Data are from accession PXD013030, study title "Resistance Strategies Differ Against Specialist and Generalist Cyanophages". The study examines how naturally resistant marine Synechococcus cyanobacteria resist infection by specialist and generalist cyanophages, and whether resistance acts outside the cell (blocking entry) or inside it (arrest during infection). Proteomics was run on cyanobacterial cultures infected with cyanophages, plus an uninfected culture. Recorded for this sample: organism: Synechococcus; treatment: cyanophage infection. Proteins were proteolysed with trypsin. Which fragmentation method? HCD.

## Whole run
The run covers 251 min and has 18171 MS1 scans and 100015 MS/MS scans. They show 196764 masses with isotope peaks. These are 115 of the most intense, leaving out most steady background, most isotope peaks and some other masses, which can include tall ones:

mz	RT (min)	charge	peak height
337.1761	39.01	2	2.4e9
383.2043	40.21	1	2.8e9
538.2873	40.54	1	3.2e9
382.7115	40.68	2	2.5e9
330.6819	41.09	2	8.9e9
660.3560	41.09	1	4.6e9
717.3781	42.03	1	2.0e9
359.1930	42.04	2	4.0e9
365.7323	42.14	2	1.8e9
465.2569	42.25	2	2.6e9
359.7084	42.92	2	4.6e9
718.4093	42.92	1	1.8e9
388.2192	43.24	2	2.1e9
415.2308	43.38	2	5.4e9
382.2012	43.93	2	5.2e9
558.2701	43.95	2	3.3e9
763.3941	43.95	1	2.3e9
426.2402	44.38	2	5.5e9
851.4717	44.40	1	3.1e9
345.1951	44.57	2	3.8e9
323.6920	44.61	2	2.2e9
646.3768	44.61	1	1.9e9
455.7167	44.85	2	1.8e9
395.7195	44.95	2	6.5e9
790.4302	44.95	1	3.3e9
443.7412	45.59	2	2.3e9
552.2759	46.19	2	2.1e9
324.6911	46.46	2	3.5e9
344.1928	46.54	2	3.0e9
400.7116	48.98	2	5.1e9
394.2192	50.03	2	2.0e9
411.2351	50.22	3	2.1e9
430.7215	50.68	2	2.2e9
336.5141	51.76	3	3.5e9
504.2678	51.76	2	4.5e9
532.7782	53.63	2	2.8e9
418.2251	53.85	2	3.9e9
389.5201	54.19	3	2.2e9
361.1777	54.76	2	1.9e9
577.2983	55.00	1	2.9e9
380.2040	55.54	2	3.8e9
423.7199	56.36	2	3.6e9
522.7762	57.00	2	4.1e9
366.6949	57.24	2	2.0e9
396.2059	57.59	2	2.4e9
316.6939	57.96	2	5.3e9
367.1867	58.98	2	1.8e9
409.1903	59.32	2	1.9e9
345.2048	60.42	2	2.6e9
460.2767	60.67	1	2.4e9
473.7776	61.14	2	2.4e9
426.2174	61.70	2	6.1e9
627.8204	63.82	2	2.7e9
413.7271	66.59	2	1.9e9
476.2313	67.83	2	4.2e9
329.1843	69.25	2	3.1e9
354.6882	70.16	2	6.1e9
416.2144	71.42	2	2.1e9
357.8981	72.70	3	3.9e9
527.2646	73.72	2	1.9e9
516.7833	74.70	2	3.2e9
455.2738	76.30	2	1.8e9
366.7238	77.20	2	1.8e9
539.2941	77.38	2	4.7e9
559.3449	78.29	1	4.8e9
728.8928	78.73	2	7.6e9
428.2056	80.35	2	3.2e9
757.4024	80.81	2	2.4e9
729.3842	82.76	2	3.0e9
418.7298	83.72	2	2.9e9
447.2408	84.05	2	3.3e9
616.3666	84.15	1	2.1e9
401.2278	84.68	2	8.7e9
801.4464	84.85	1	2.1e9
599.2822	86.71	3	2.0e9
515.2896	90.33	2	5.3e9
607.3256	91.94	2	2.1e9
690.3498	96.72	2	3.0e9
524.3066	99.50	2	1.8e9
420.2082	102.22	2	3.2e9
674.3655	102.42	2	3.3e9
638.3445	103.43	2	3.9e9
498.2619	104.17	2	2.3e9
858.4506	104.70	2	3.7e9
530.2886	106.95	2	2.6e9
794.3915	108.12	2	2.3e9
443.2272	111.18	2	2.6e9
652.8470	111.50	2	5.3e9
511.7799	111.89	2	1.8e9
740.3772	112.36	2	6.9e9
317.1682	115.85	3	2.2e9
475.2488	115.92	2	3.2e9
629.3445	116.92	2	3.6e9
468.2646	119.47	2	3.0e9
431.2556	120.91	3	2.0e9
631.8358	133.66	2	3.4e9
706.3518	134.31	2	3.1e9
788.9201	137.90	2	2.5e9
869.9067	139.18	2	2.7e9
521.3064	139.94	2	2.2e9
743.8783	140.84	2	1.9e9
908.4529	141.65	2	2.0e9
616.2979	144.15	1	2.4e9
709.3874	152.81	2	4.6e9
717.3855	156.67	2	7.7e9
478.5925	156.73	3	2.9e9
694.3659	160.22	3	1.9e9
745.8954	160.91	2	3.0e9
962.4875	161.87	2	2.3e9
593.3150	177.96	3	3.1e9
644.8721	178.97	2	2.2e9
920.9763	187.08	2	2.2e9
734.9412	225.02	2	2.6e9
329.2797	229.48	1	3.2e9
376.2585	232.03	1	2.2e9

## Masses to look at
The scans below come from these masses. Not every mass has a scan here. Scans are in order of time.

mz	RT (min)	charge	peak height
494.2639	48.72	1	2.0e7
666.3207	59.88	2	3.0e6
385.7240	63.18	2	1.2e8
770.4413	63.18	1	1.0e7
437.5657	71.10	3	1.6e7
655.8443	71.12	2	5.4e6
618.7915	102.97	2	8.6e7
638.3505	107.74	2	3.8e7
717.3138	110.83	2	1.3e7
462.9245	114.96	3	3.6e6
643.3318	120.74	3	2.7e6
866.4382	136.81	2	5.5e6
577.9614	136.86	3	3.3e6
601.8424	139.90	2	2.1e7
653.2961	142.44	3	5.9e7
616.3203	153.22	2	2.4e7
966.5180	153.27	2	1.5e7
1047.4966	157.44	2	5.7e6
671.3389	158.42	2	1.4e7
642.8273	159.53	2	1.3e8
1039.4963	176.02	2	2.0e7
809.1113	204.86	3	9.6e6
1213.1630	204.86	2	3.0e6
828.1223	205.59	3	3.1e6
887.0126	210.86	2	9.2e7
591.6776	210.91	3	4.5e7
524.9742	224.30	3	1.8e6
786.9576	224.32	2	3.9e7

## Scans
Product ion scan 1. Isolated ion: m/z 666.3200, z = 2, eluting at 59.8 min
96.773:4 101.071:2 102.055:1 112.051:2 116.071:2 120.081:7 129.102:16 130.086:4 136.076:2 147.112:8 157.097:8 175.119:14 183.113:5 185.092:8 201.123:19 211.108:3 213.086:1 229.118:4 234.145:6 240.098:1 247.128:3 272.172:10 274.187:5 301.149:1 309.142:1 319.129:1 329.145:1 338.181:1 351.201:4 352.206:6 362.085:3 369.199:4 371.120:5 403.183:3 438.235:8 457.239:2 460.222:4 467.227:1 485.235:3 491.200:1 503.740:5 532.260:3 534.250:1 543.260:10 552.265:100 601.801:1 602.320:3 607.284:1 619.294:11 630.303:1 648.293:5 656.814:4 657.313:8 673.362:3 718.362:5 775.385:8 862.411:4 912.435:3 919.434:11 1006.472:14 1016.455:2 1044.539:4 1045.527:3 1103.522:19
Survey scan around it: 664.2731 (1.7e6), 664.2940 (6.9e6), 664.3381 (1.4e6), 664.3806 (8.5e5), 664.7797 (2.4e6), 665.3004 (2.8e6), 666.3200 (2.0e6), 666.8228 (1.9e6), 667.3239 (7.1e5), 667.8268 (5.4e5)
Assignments: 175.119: y1, 369.199: y3, 532.260: y4, 619.294: y5, 718.362: y6, 775.385: y7, 862.411: y8, 919.434: y9, 460.222: y9^2+, 1006.472: y10, 503.740: y10^2+, 1103.522: y11, 552.265: y11^2+, 601.801: y12^2+, 229.118: b2, 543.260: y11-H2O^2+, 211.108: b2-H2O, 102.055: a1, 201.123: a2, 657.313: prec-H2O^2+, 129.102: int GV-CO, 157.097: int GV, 185.092: int PS, 301.149: int GSGV, 329.145: int PSGS, 485.235: int PSGSGV, 136.076: imm. Y
Plausible peptides:
* EVPSGSGVSYGHR (very strong)

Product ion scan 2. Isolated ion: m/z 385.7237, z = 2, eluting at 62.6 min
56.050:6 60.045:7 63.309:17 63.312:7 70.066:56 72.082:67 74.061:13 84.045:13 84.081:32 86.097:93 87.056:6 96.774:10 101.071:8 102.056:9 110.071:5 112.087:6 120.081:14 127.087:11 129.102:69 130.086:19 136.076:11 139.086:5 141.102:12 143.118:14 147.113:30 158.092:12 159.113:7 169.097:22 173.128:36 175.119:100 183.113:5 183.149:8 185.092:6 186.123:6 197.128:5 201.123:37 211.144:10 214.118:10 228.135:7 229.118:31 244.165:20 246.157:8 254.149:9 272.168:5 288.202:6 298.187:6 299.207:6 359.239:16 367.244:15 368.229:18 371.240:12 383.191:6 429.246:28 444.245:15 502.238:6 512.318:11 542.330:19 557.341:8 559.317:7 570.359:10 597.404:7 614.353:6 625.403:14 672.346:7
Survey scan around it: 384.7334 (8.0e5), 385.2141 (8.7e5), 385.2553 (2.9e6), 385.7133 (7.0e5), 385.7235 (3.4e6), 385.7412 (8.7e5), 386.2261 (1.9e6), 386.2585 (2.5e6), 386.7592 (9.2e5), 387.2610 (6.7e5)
Assignments: 147.113: y1, 429.246: y5, 542.330: y6, 229.118: b2, 129.102: y1-H2O, 130.086: y1-NH3, 186.123: y2-H2O, 201.123: a2, 70.066: imm. P, 72.082: imm. V, 84.045: imm. E-H2O, 84.081: imm. K-NH3, 86.097: imm. L/I, 102.056: imm. E
Plausible peptides:
* VELPAGGK (strong)

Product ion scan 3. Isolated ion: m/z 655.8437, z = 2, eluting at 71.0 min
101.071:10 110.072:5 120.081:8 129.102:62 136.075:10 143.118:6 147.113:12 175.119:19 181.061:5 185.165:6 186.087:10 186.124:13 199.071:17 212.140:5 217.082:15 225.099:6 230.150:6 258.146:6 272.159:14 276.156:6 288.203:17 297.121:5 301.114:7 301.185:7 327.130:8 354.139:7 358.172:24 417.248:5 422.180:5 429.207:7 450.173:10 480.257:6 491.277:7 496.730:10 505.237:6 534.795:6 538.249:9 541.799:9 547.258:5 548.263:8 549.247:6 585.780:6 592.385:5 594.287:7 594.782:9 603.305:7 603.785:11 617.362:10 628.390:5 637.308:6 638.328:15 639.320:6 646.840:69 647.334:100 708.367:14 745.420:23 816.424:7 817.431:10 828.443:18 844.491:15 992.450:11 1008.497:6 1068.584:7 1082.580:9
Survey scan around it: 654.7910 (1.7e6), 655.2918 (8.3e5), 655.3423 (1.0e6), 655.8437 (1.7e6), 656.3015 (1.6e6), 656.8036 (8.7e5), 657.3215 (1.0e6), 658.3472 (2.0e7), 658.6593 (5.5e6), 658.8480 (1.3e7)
Assignments: 175.119: y1, 288.203: y2, 417.248: y3, 617.362: y5, 745.420: y6, 844.491: y7, 491.277: y8^2+, 1068.584: y9, 534.795: y9^2+, 225.099: b2-H2O, 450.173: b4-NH3, 548.263: b5-H2O, 549.247: b5-NH3, 101.071: a1, 646.840: prec-H2O^2+, 647.334: prec-NH3^2+, 110.072: imm. H
Plausible peptides:
* QNSHVQSIELR (very strong)

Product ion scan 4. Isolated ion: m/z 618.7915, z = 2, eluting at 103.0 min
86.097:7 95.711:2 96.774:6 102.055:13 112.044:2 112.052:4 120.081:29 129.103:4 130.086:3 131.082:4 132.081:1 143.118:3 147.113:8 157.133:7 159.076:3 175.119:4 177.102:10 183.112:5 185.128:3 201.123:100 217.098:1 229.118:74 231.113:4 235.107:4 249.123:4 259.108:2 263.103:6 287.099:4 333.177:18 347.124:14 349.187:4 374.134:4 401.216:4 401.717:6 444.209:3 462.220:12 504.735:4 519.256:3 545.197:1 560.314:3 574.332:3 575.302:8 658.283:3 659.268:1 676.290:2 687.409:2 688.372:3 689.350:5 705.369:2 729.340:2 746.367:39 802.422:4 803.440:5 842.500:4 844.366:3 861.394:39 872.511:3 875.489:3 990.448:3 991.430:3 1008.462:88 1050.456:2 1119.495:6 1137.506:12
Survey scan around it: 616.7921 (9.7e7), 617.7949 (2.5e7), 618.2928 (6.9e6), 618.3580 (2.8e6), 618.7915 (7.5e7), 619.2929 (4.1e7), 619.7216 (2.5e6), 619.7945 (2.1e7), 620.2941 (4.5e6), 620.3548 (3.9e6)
Assignments: 147.113: y1, 333.177: y3, 462.220: y4, 575.302: y5, 689.350: y6, 746.367: y7, 861.394: y8, 1008.462: y9, 504.735: y9^2+, 1137.506: y10, 229.118: b2, 129.103: y1-H2O, 130.086: y1-NH3, 444.209: y4-H2O, 729.340: y7-NH3, 844.366: y8-NH3, 990.448: y9-H2O, 991.430: y9-NH3, 1119.495: y10-H2O, 201.123: a2, 235.107: int FD-CO, 263.103: int FD, 287.099: int DGN, 86.097: imm. L/I, 102.055: imm. E, 120.081: imm. F
Plausible peptides:
* VEFDGNLEGEK (very strong)

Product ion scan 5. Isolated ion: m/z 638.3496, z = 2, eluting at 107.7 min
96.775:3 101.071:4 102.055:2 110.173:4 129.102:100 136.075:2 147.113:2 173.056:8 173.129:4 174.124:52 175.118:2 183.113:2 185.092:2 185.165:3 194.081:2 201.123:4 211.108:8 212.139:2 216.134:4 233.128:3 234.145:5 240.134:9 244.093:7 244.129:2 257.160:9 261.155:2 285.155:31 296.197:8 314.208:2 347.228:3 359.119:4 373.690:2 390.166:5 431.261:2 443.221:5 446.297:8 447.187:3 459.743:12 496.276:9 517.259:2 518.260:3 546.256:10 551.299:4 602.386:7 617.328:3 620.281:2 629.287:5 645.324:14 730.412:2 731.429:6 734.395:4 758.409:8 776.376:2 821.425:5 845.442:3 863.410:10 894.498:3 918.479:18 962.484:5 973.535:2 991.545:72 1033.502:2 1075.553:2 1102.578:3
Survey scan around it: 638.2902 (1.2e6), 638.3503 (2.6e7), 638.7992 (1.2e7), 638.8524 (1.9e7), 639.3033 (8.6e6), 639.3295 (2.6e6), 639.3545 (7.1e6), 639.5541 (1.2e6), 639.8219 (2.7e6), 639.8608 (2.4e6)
Assignments: 147.113: y1, 234.145: y2, 347.228: y3, 446.297: y4, 602.386: y6, 731.429: y7, 894.498: y8, 991.545: y9, 496.276: y9^2+, 285.155: b2, 216.134: y2-H2O, 973.535: y9-H2O, 1102.578: y10-NH3, 551.299: y10-H2O^2+, 129.102: a1, 257.160: a2, 173.129: int IS-CO, 183.113: int IS-H2O, 201.123: int IS, 390.166: int PYE, 447.187: int PYEG, 546.256: int PYEGV, 645.324: int PYEGVV, 101.071: imm. Q, 102.055: imm. E, 136.075: imm. Y
Plausible peptides:
* (+57.02)-VQPYEGVVISK (moderate)

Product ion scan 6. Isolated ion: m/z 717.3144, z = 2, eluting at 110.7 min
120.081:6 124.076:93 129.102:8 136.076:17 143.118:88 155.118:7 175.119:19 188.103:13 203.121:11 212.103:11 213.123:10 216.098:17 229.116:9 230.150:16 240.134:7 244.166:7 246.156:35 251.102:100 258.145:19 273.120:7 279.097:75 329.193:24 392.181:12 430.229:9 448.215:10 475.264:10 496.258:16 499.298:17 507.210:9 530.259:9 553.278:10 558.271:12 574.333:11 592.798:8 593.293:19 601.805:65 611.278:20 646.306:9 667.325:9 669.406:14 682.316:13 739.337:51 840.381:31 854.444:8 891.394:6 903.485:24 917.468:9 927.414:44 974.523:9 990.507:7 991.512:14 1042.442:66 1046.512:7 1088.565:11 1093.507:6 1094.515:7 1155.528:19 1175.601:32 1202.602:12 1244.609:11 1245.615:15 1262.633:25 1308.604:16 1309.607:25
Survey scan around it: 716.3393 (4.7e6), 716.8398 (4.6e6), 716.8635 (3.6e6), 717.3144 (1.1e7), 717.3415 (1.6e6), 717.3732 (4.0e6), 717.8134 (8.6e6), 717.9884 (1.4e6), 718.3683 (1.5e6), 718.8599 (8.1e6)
Assignments: 175.119: y1, 246.156: y2, 448.215: y4, 611.278: y5, 682.316: y6, 739.337: y7, 840.381: y8, 927.414: y9, 1042.442: y10, 1155.528: y11, 279.097: b2, 392.181: b3, 507.210: b4, 251.102: a2, 136.076: imm. Y
Plausible peptides:
* DYLDSTGAYSDAR (very strong)

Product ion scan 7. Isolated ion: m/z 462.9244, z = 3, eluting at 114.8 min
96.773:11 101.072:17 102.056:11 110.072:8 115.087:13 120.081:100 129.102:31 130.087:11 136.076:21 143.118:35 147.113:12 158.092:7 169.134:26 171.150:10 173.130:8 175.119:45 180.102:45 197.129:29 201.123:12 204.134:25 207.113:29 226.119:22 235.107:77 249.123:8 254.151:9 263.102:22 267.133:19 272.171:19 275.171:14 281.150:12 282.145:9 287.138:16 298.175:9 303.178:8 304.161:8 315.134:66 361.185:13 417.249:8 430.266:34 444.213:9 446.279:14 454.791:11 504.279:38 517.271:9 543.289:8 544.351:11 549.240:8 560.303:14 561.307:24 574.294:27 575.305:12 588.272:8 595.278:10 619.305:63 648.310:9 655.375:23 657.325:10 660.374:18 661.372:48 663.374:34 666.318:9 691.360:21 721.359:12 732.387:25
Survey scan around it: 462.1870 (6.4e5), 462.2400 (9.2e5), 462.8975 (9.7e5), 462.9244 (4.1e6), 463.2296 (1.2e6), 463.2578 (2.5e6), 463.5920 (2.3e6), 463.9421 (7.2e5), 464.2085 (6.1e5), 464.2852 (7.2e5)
Assignments: 175.119: y1, 304.161: y2, 417.249: y3, 504.279: y4, 619.305: y5, 732.387: y6, 430.266: b4, 655.375: b6, 158.092: y1-NH3, 287.138: y2-NH3, 101.072: imm. Q, 102.056: imm. E
Plausible peptides:
* KTSLPQIDSLER (very strong)

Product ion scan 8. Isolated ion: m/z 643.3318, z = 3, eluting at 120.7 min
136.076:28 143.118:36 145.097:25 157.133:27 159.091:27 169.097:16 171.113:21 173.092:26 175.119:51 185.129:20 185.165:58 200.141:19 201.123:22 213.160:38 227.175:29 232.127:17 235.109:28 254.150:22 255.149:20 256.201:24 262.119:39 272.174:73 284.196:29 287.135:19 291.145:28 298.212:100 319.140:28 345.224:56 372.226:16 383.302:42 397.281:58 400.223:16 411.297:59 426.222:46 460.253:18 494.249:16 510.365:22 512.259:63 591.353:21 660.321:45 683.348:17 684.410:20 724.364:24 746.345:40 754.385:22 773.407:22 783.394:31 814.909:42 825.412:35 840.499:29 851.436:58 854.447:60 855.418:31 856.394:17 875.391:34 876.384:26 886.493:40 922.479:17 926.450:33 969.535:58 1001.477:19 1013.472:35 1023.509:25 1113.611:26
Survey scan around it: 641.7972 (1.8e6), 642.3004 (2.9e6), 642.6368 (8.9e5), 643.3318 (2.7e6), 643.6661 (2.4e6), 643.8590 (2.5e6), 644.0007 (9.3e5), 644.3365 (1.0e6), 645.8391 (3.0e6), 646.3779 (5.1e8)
Assignments: 175.119: y1, 683.348: y5, 754.385: y6, 851.436: y7, 426.222: y7^2+, 922.479: y8, 814.909: y15^2+, 272.174: a2, 159.091: imm. W
Plausible peptides:
* WLSTNHGPIAPAELEHR (strong)

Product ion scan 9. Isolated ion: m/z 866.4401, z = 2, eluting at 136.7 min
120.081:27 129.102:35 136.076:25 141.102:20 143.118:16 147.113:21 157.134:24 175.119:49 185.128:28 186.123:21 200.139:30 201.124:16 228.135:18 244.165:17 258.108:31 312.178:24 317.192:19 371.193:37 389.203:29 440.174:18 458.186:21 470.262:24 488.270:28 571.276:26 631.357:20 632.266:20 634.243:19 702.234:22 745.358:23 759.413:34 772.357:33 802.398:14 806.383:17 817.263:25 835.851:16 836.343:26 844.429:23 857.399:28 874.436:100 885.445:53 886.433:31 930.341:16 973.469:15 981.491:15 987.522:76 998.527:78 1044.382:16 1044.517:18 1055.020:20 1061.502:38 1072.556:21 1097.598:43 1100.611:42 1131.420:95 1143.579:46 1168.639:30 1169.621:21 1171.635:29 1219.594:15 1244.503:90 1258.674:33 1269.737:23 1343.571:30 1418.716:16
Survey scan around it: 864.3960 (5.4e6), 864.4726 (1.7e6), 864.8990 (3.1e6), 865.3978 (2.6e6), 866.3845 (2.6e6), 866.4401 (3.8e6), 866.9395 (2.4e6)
Assignments: 175.119: y1, 317.192: y3, 631.357: y7, 759.413: y8, 874.436: y9, 987.522: y10, 1100.611: y11, 1171.635: y12, 1258.674: y13, 1418.716: y14, 185.128: b2, 632.266: b6, 745.358: b7, 973.469: b9, 857.399: y9-NH3, 157.134: a2, 470.262: int LIDQ
Plausible peptides:
* AIEC(+57.02)SALIDQGASVAAR (very strong)

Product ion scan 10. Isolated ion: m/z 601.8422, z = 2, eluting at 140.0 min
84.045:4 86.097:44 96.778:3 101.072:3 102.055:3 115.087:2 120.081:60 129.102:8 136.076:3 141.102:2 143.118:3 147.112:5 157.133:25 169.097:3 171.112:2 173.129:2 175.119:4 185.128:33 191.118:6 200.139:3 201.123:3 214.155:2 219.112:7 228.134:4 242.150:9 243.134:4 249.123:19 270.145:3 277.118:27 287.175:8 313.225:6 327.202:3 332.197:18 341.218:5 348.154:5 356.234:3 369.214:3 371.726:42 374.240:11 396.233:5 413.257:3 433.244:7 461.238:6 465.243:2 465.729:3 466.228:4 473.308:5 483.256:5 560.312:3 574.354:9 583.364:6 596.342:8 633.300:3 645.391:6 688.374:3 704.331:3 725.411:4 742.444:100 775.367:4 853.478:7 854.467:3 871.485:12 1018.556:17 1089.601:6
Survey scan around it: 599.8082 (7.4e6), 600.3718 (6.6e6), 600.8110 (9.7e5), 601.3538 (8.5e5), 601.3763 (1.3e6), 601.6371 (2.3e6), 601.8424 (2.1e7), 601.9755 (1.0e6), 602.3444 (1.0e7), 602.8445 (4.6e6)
Assignments: 147.112: y1, 374.240: y3, 473.308: y4, 574.354: y5, 645.391: y6, 742.444: y7, 371.726: y7^2+, 871.485: y8, 1018.556: y9, 1089.601: y10, 185.128: b2, 332.197: b3, 461.238: b4, 129.102: y1-H2O, 853.478: y8-H2O, 854.467: y8-NH3, 157.133: a2, 433.244: a4, 141.102: int PA-CO, 169.097: int PA, 173.129: int TV-CO, 191.118: int AF-CO, 200.139: int NI-CO, 201.123: int TV, 219.112: int AF, 228.134: int NI, 249.123: int FE-CO, 270.145: int PAT, 277.118: int FE, 327.202: int VNI, 348.154: int AFE, 369.214: int PATV, 483.256: int PATVN, 596.342: int PATVNI, 84.045: imm. E-H2O, 86.097: imm. L/I, 102.055: imm. E, 120.081: imm. F
Plausible peptides:
* LAFEPATVNIK (very strong)

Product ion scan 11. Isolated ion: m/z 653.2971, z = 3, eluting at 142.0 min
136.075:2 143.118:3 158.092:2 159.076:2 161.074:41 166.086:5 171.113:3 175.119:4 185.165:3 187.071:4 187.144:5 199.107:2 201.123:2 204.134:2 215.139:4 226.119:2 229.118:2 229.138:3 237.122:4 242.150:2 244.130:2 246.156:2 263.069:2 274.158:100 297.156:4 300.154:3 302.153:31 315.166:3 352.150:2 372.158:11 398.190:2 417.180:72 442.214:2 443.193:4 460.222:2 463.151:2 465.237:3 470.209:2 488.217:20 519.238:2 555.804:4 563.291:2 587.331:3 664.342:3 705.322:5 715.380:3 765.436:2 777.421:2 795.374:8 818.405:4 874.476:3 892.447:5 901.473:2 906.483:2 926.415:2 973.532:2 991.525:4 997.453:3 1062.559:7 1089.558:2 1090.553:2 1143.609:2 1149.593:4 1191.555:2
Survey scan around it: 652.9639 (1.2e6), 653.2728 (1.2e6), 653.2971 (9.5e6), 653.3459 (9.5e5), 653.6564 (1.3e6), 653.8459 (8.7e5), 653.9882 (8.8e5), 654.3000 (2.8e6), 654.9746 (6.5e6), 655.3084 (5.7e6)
Assignments: 175.119: y1, 795.374: y6, 398.190: y6^2+, 926.415: y7, 997.453: y8, 263.069: b2, 463.151: b4, 158.092: y1-NH3
Plausible peptides:
* M(+15.99)DEAIEAALAMPEHEQR picked at isotope +1 (moderate)

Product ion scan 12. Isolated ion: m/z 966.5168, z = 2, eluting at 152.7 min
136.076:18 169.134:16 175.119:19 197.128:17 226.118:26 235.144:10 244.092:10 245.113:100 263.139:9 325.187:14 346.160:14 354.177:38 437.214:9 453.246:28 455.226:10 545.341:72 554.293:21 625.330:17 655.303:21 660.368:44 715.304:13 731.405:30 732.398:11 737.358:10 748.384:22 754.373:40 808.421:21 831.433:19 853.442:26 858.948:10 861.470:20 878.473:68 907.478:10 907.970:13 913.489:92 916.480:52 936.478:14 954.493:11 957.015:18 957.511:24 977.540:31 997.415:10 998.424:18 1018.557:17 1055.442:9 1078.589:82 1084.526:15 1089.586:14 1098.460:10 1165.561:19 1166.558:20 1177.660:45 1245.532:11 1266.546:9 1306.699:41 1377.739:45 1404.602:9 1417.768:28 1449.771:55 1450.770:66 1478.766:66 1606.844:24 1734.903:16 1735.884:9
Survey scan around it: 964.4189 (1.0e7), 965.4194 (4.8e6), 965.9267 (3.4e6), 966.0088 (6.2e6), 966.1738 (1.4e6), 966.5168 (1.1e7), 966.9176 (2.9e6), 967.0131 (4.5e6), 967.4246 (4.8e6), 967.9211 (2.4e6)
Assignments: 175.119: y1, 545.341: y5, 660.368: y6, 731.405: y7, 878.473: y8, 977.540: y9, 1078.589: y10, 1177.660: y11, 1306.699: y12, 1377.739: y13, 1606.844: y15, 1734.903: y16, 916.480: y17^2+, 197.128: b2, 325.187: b3, 453.246: b4, 554.293: b5, 625.330: b6, 754.373: b7, 853.442: b8, 954.493: b9, 858.948: y16-H2O^2+, 907.478: y17-H2O^2+, 907.970: y17-NH3^2+, 936.478: b9-H2O, 169.134: a2, 957.015: prec-H2O^2+, 957.511: prec-NH3^2+, 226.118: int PQ, 244.092: int AN(+0.98)G, 354.177: int PQQ, 455.226: int PQQT, 655.303: int PQQTAE
Plausible peptides:
* VPQQTAEVTVFAN(+0.98)GTVIR picked at isotope +1 (strong)

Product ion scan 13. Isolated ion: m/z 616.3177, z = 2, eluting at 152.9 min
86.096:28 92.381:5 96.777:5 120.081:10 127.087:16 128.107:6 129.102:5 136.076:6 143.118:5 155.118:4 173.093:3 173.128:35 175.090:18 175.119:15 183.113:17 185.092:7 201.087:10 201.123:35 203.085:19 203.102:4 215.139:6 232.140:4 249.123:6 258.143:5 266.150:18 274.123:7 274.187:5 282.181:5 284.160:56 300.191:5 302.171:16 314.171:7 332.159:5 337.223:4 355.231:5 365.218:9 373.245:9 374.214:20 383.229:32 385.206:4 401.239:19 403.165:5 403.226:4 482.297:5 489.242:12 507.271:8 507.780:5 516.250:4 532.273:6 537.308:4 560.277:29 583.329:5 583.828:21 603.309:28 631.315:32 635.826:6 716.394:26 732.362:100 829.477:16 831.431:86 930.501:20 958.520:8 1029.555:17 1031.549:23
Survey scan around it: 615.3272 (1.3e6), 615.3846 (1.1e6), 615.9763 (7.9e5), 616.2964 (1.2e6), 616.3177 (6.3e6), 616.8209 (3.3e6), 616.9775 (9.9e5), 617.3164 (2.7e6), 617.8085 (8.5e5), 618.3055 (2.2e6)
Assignments: 175.119: y1, 274.187: y2, 403.226: y3, 532.273: y4, 603.309: y5, 716.394: y6, 829.477: y7, 958.520: y8, 1029.555: y9, 203.085: b2, 274.123: b3, 403.165: b4, 516.250: b5, 175.090: a2, 314.171: int AEL, 86.096: imm. L/I
Plausible peptides:
* AMAELIAEEVR (strong)

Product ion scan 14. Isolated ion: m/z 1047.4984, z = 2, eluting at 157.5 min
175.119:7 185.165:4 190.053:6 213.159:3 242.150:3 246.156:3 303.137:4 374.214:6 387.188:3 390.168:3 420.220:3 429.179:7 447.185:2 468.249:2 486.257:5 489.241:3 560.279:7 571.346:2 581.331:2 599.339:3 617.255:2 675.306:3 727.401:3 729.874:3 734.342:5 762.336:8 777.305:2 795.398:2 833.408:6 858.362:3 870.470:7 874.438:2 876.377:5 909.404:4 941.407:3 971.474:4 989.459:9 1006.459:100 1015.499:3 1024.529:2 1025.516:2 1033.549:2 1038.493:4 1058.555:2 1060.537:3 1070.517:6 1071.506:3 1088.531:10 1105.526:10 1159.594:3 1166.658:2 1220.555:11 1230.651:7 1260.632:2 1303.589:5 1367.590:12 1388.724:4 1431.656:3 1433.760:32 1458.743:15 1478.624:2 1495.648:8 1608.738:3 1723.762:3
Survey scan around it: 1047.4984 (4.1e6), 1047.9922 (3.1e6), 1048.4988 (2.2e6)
Assignments: 175.119: y1, 246.156: y2, 374.214: y3, 489.241: y4, 560.279: y5, 675.306: y6, 762.336: y7, 909.404: y8, 1006.459: y9, 1105.526: y10, 1220.555: y11, 1367.590: y12, 1495.648: y13, 1608.738: y14, 1723.762: y15, 941.407: y17^2+, 213.159: b2, 486.257: b5, 599.339: b6, 727.401: b7, 874.438: b8, 989.459: b9, 1088.531: b10, 1303.589: y12-CH4SO, 1431.656: y13-CH4SO, 1478.624: y13-NH3, 468.249: b5-H2O, 581.331: b6-H2O, 1024.529: b10-CH4SO, 1070.517: b10-H2O, 1071.506: b10-NH3, 185.165: a2, 571.346: a6, 1060.537: a10, 1015.499: prec-CH4SO^2+, 1038.493: prec-H2O^2+, 242.150: int LQ, 387.188: int GTDL, 447.185: int PFSD
Plausible peptides:
* LVGTDLQM(+15.99)DVPFSDADQAR (very strong)

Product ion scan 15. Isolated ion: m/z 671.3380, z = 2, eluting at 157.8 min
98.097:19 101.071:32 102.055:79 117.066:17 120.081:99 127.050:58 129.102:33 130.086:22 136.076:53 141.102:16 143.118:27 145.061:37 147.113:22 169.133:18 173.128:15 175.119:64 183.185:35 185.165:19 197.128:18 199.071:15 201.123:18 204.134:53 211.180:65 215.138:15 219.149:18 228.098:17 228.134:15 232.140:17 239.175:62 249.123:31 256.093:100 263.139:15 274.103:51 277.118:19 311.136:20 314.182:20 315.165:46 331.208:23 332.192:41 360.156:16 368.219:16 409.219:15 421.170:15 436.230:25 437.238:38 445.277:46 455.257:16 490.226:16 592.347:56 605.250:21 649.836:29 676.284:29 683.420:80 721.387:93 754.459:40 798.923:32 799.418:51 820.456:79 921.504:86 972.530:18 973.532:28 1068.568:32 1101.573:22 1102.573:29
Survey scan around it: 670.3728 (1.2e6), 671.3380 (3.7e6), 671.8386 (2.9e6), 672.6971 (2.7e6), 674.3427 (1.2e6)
Assignments: none
Plausible peptides: not identified

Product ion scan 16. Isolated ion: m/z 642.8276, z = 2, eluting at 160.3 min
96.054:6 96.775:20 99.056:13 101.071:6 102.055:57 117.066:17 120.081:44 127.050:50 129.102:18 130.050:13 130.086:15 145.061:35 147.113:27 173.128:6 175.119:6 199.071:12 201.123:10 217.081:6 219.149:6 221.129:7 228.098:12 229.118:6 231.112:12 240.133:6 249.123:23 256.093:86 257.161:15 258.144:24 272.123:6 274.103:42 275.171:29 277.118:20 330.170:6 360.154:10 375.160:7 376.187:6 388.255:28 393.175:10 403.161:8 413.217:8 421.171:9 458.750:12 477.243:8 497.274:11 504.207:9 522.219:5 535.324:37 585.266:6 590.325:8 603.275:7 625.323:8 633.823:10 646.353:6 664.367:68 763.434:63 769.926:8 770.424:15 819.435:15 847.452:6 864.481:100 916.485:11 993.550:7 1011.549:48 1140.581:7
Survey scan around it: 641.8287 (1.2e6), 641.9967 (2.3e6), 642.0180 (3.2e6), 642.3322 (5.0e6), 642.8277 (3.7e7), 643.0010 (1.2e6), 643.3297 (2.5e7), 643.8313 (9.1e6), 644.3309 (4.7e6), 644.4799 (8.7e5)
Assignments: 147.113: y1, 275.171: y2, 388.255: y3, 535.324: y4, 664.367: y5, 763.434: y6, 864.481: y7, 1011.549: y8, 145.061: b2, 274.103: b3, 421.171: b4, 522.219: b5, 129.102: y1-H2O, 130.086: y1-NH3, 257.161: y2-H2O, 258.144: y2-NH3, 646.353: y5-H2O, 847.452: y7-NH3, 497.274: y8-H2O^2+, 127.050: b2-H2O, 256.093: b3-H2O, 403.161: b4-H2O, 504.207: b5-H2O, 603.275: b6-H2O, 117.066: a2, 393.175: a4, 633.823: prec-H2O^2+, 173.128: int TV-CO, 199.071: int SE-H2O, 201.123: int TV, 217.081: int SE, 221.129: int FT-CO, 229.118: int VE, 231.112: int FT-H2O, 249.123: int FT, 277.118: int EF, 376.187: int VEF, 101.071: imm. Q, 102.055: imm. E, 120.081: imm. F
Plausible peptides:
* GSEFTVEFLQK (very strong)

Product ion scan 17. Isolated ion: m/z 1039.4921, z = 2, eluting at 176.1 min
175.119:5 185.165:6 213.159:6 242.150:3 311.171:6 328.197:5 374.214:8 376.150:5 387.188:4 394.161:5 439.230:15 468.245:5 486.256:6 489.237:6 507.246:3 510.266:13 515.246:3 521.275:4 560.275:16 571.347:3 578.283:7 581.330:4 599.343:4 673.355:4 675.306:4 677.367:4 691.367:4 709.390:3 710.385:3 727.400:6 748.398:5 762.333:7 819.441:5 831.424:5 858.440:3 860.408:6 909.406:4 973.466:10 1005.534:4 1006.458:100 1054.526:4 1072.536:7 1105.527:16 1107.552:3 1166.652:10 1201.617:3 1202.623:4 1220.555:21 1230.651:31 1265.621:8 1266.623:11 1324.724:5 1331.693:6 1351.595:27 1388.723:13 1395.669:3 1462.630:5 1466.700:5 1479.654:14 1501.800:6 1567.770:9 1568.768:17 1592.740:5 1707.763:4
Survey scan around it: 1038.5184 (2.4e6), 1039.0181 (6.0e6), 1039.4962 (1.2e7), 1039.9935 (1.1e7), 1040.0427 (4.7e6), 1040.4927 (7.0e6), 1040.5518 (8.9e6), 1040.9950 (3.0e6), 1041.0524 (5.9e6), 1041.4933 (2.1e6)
Relative to scan 14, this peptide measures about 16.01 Da lighter. Recurring here: that scan's y4, y5, y6, y7, y8, y9, y10 and y11. Shifted by that mass: scan 14's b8 to 858.440, b9 to 973.466, b10 to 1072.536, y12 to 1351.595, y13 to 1479.654.
Assignments: 175.119: y1, 374.214: y3, 489.237: y4, 560.275: y5, 675.306: y6, 762.333: y7, 909.406: y8, 1006.458: y9, 1105.527: y10, 1220.555: y11, 1351.595: y12, 1479.654: y13, 1592.740: y14, 1707.763: y15, 213.159: b2, 486.256: b5, 599.343: b6, 727.400: b7, 858.440: b8, 973.466: b9, 1072.536: b10, 1462.630: y13-NH3, 468.245: b5-H2O, 581.330: b6-H2O, 709.390: b7-H2O, 1054.526: b10-H2O, 185.165: a2, 571.347: a6, 242.150: int LQ, 387.188: int GTDL
Plausible peptides:
* LVGTDLQMDVPFSDADQAR (very strong)

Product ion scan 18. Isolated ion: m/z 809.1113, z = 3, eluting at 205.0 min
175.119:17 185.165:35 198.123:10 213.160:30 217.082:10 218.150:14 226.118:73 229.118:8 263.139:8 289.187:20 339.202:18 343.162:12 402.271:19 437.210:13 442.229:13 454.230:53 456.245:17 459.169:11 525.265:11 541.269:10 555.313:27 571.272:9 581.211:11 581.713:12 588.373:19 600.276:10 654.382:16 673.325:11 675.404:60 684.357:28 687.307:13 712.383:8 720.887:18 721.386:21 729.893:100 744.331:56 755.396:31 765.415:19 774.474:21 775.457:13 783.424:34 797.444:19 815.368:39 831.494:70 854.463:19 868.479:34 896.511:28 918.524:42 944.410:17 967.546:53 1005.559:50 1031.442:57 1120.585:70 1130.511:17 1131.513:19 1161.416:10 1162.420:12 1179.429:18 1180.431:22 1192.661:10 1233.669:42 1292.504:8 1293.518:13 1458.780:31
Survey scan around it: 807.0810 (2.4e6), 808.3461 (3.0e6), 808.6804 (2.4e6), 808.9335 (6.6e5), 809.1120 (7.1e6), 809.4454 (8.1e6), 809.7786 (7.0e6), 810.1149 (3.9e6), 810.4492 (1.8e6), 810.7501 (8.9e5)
Assignments: 218.150: y2, 289.187: y3, 402.271: y4, 588.373: y6, 675.404: y7, 774.474: y8, 831.494: y9, 918.524: y10, 1005.559: y11, 1120.585: y12, 1233.669: y13, 1458.780: y15, 729.893: y15^2+, 765.415: y16^2+, 213.160: b2, 456.245: b5, 555.313: b6, 654.382: b7, 783.424: b8, 896.511: b9, 967.546: b10, 1192.661: b12, 720.887: y15-H2O^2+, 721.386: y15-NH3^2+, 185.165: a2, 198.123: int PQ-CO, 226.118: int PQ, 229.118: int VE, 339.202: int PQL, 343.162: int VAGD, 454.230: int PQLD
Plausible peptides:
* LVAGDVVELAPQLDSSGVSSVLAAK (very strong)

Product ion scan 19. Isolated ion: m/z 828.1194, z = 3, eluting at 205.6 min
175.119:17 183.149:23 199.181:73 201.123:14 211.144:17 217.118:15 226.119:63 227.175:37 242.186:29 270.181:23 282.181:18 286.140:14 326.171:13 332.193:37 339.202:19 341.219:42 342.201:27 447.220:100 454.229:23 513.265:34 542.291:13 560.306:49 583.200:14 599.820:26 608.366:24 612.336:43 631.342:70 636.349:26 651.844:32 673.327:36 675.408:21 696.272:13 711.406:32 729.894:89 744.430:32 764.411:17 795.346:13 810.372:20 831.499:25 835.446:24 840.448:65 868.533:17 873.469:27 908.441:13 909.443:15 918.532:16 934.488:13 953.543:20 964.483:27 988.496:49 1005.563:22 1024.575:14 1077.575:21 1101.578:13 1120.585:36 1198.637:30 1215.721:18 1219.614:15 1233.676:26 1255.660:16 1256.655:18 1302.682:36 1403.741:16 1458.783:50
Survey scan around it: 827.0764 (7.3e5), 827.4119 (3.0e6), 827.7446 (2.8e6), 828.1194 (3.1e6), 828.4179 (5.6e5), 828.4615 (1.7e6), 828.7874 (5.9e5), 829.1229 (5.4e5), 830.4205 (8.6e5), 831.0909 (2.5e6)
Against scan 18, this peptide measures about 57.02 Da heavier. Recurring here: scan 18's y7, y9, y10, y11, y12, y13, y15 and y15^2+. Moved by the same mass: that scan's b2 to 270.181, b5 to 513.265, b6 to 612.336, b7 to 711.406, b8 to 840.448.
Assignments: 675.408: y7, 831.499: y9, 918.532: y10, 1005.563: y11, 1120.585: y12, 1233.676: y13, 1458.783: y15, 729.894: y15^2+, 270.181: b2, 341.219: b3, 513.265: b5, 612.336: b6, 711.406: b7, 840.448: b8, 953.543: b9, 1024.575: b10, 201.123: y2-NH3, 242.186: a2, 282.181: int LAP, 339.202: int PQL, 342.201: int VEL, 454.229: int PQLD
Plausible peptides:
* (+57.02)-LVAGDVVELAPQLDSSGVSSVLAAK (moderate)

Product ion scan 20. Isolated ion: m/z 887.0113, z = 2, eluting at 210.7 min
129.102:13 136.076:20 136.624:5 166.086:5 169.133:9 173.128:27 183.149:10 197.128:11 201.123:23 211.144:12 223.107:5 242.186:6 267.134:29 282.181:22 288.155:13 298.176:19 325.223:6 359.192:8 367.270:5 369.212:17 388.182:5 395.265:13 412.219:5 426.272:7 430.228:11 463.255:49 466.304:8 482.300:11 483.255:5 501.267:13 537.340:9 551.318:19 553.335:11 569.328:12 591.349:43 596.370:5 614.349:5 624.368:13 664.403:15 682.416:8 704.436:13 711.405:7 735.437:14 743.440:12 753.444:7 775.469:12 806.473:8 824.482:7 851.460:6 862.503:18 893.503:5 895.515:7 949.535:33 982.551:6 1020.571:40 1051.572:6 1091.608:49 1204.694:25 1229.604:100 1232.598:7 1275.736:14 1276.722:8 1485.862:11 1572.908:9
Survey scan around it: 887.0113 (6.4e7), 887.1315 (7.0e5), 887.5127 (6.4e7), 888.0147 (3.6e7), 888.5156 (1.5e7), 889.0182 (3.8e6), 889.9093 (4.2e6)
Assignments: 166.086: y1, 267.134: y2, 463.255: y4, 591.349: y5, 704.436: y6, 775.469: y7, 862.503: y8, 949.535: y9, 1020.571: y10, 1091.608: y11, 1204.694: y12, 1275.736: y13, 1485.862: y15, 743.440: y15^2+, 1572.908: y16, 201.123: b2, 288.155: b3, 569.328: b6, 682.416: b7, 753.444: b8, 824.482: b9, 551.318: b6-H2O, 664.403: b7-H2O, 735.437: b8-H2O, 806.473: b9-H2O, 893.503: b10-H2O, 1051.572: b12-H2O, 173.128: a2, 169.133: int PV-CO, 183.149: int PL-CO, 197.128: int PV, 211.144: int PL, 242.186: int IK, 282.181: int PLA, 298.176: int SPL, 325.223: int KPV, 359.192: int SSAI, 369.212: int SPLA, 395.265: int PLAL, 426.272: int KPVT, 466.304: int PLALA, 537.340: int PLALAA
Plausible peptides:
* TVSPLALAASSAIKPVTF (very strong)

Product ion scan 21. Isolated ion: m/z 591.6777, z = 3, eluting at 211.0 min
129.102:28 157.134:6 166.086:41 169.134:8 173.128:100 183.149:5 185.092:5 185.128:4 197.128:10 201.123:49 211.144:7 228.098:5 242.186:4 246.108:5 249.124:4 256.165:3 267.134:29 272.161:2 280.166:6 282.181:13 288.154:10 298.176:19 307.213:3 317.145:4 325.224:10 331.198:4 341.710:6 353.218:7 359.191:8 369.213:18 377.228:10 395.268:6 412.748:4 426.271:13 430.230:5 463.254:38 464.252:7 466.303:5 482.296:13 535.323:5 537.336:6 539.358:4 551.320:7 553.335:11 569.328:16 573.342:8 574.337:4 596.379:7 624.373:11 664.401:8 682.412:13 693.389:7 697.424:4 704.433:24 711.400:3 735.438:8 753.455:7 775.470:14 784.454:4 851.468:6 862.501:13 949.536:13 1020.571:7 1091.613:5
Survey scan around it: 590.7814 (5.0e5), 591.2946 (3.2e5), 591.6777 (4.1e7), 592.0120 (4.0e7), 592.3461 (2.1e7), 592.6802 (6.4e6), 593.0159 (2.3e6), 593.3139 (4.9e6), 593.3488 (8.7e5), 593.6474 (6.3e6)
Same neutral mass as scan 20, in a different charge state and at about the same time. The peaks in common include that scan's y2, y4, y6, y7, y8, y9, y10 and y11.
Assignments: 166.086: y1, 267.134: y2, 463.254: y4, 704.433: y6, 775.470: y7, 862.501: y8, 949.536: y9, 1020.571: y10, 1091.613: y11, 201.123: b2, 288.154: b3, 569.328: b6, 682.412: b7, 753.455: b8, 249.124: y2-H2O, 573.342: y5-H2O, 551.320: b6-H2O, 664.401: b7-H2O, 735.438: b8-H2O, 173.128: a2, 157.134: int LA-CO, 169.134: int PV-CO, 183.149: int PL-CO, 185.092: int SP, 185.128: int LA, 197.128: int PV, 211.144: int PL, 228.098: int ASS-H2O, 242.186: int IK, 246.108: int ASS, 256.165: int ALA, 272.161: int SAI, 280.166: int SPL-H2O, 282.181: int PLA, 298.176: int SPL, 317.145: int AASS, 325.224: int KPV, 359.191: int SSAI, 369.213: int SPLA, 395.268: int PLAL, 426.271: int KPVT, 466.303: int PLALA, 537.336: int PLALAA
Plausible peptides:
* TVSPLALAASSAIKPVTF (very strong)

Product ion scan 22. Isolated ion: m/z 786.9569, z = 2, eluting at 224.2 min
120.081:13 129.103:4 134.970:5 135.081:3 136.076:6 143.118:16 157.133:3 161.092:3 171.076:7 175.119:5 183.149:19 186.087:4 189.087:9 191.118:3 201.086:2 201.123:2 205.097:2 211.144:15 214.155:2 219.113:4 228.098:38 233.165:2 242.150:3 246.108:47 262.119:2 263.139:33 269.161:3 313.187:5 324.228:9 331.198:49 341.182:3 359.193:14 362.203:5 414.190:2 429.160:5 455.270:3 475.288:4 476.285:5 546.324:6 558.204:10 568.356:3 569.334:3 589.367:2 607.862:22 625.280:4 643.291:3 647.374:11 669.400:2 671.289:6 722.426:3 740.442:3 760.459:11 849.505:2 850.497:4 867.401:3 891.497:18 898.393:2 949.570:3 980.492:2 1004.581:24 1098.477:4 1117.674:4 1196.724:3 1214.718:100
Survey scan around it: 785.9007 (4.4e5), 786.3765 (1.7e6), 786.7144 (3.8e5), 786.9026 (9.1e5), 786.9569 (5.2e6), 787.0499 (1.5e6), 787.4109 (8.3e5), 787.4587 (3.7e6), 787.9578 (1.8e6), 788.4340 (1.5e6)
Assignments: 362.203: y4, 475.288: y5, 546.324: y6, 647.374: y7, 760.459: y8, 891.497: y9, 1004.581: y10, 1117.674: y11, 1214.718: y12, 607.862: y12^2+, 189.087: b2, 246.108: b3, 359.193: b4, 569.334: b6, 129.103: y1-H2O, 171.076: b2-H2O, 228.098: b3-H2O, 341.182: b4-H2O, 161.092: a2, 331.198: a4, 183.149: int IP-CO, 211.144: int IP, 242.150: int ALG, 324.228: int IPI, 455.270: int PILM, 568.356: int PILML, 669.400: int PILMLT
Plausible peptides:
* TSGIPILMLTALGGTK (very strong)

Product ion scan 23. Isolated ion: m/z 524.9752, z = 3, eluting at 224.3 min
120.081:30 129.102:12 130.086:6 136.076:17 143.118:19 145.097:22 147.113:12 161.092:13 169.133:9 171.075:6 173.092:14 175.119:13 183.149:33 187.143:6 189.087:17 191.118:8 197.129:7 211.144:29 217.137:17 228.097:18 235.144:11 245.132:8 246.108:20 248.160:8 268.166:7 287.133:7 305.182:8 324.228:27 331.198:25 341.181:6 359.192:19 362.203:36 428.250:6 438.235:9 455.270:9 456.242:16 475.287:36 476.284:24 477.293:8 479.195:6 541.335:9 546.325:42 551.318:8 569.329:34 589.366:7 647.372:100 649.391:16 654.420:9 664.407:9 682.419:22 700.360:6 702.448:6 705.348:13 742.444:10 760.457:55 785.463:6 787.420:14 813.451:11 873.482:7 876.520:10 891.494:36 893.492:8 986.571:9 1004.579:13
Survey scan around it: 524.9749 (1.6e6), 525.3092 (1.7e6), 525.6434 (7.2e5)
Same neutral mass as scan 22, in a different charge state and at about the same time. Recurring here: scan 22's b6, y4, y5, y6, y7, y8, y9 and y10.
Assignments: 147.113: y1, 248.160: y2, 305.182: y3, 362.203: y4, 475.287: y5, 546.325: y6, 647.372: y7, 760.457: y8, 891.494: y9, 1004.579: y10, 664.407: y13^2+, 189.087: b2, 246.108: b3, 359.192: b4, 456.242: b5, 569.329: b6, 682.419: b7, 813.451: b8, 129.102: y1-H2O, 130.086: y1-NH3, 173.092: y4-NH3^2+, 742.444: y8-H2O, 873.482: y9-H2O, 986.571: y10-H2O, 171.075: b2-H2O, 228.097: b3-H2O, 341.181: b4-H2O, 438.235: b5-H2O, 551.318: b6-H2O, 161.092: a2, 331.198: a4, 428.250: a5, 541.335: a6, 654.420: a7, 785.463: a8, 183.149: int IP-CO, 211.144: int IP, 217.137: int LM-CO, 245.132: int LM, 268.166: int GIP, 324.228: int IPI, 455.270: int PILM
Plausible peptides:
* TSGIPILMLTALGGTK (very strong)

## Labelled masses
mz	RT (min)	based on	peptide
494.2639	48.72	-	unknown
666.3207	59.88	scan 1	EVPSGSGVSYGHR
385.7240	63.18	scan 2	VELPAGGK
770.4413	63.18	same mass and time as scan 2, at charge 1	VELPAGGK
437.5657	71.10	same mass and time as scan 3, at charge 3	QNSHVQSIELR
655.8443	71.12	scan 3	QNSHVQSIELR
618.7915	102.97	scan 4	VEFDGNLEGEK
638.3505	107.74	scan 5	(+57.02)-VQPYEGVVISK (uncertain)
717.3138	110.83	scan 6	DYLDSTGAYSDAR
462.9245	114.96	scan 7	KTSLPQIDSLER
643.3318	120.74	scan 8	WLSTNHGPIAPAELEHR
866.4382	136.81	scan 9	AIEC(+57.02)SALIDQGASVAAR
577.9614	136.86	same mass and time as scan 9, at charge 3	AIEC(+57.02)SALIDQGASVAAR
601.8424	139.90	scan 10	LAFEPATVNIK
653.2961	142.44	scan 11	M(+15.99)DEAIEAALAMPEHEQR picked at isotope +1 (uncertain)
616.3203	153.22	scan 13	AMAELIAEEVR
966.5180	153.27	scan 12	VPQQTAEVTVFAN(+0.98)GTVIR picked at isotope +1
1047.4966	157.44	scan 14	LVGTDLQM(+15.99)DVPFSDADQAR
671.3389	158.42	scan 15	unknown
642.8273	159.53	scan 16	GSEFTVEFLQK
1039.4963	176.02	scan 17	LVGTDLQMDVPFSDADQAR
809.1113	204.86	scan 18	LVAGDVVELAPQLDSSGVSSVLAAK
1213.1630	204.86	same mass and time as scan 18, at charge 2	LVAGDVVELAPQLDSSGVSSVLAAK
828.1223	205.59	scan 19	(+57.02)-LVAGDVVELAPQLDSSGVSSVLAAK (uncertain)
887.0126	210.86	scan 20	TVSPLALAASSAIKPVTF
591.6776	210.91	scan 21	TVSPLALAASSAIKPVTF
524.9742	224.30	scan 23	TSGIPILMLTALGGTK
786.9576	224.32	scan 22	TSGIPILMLTALGGTK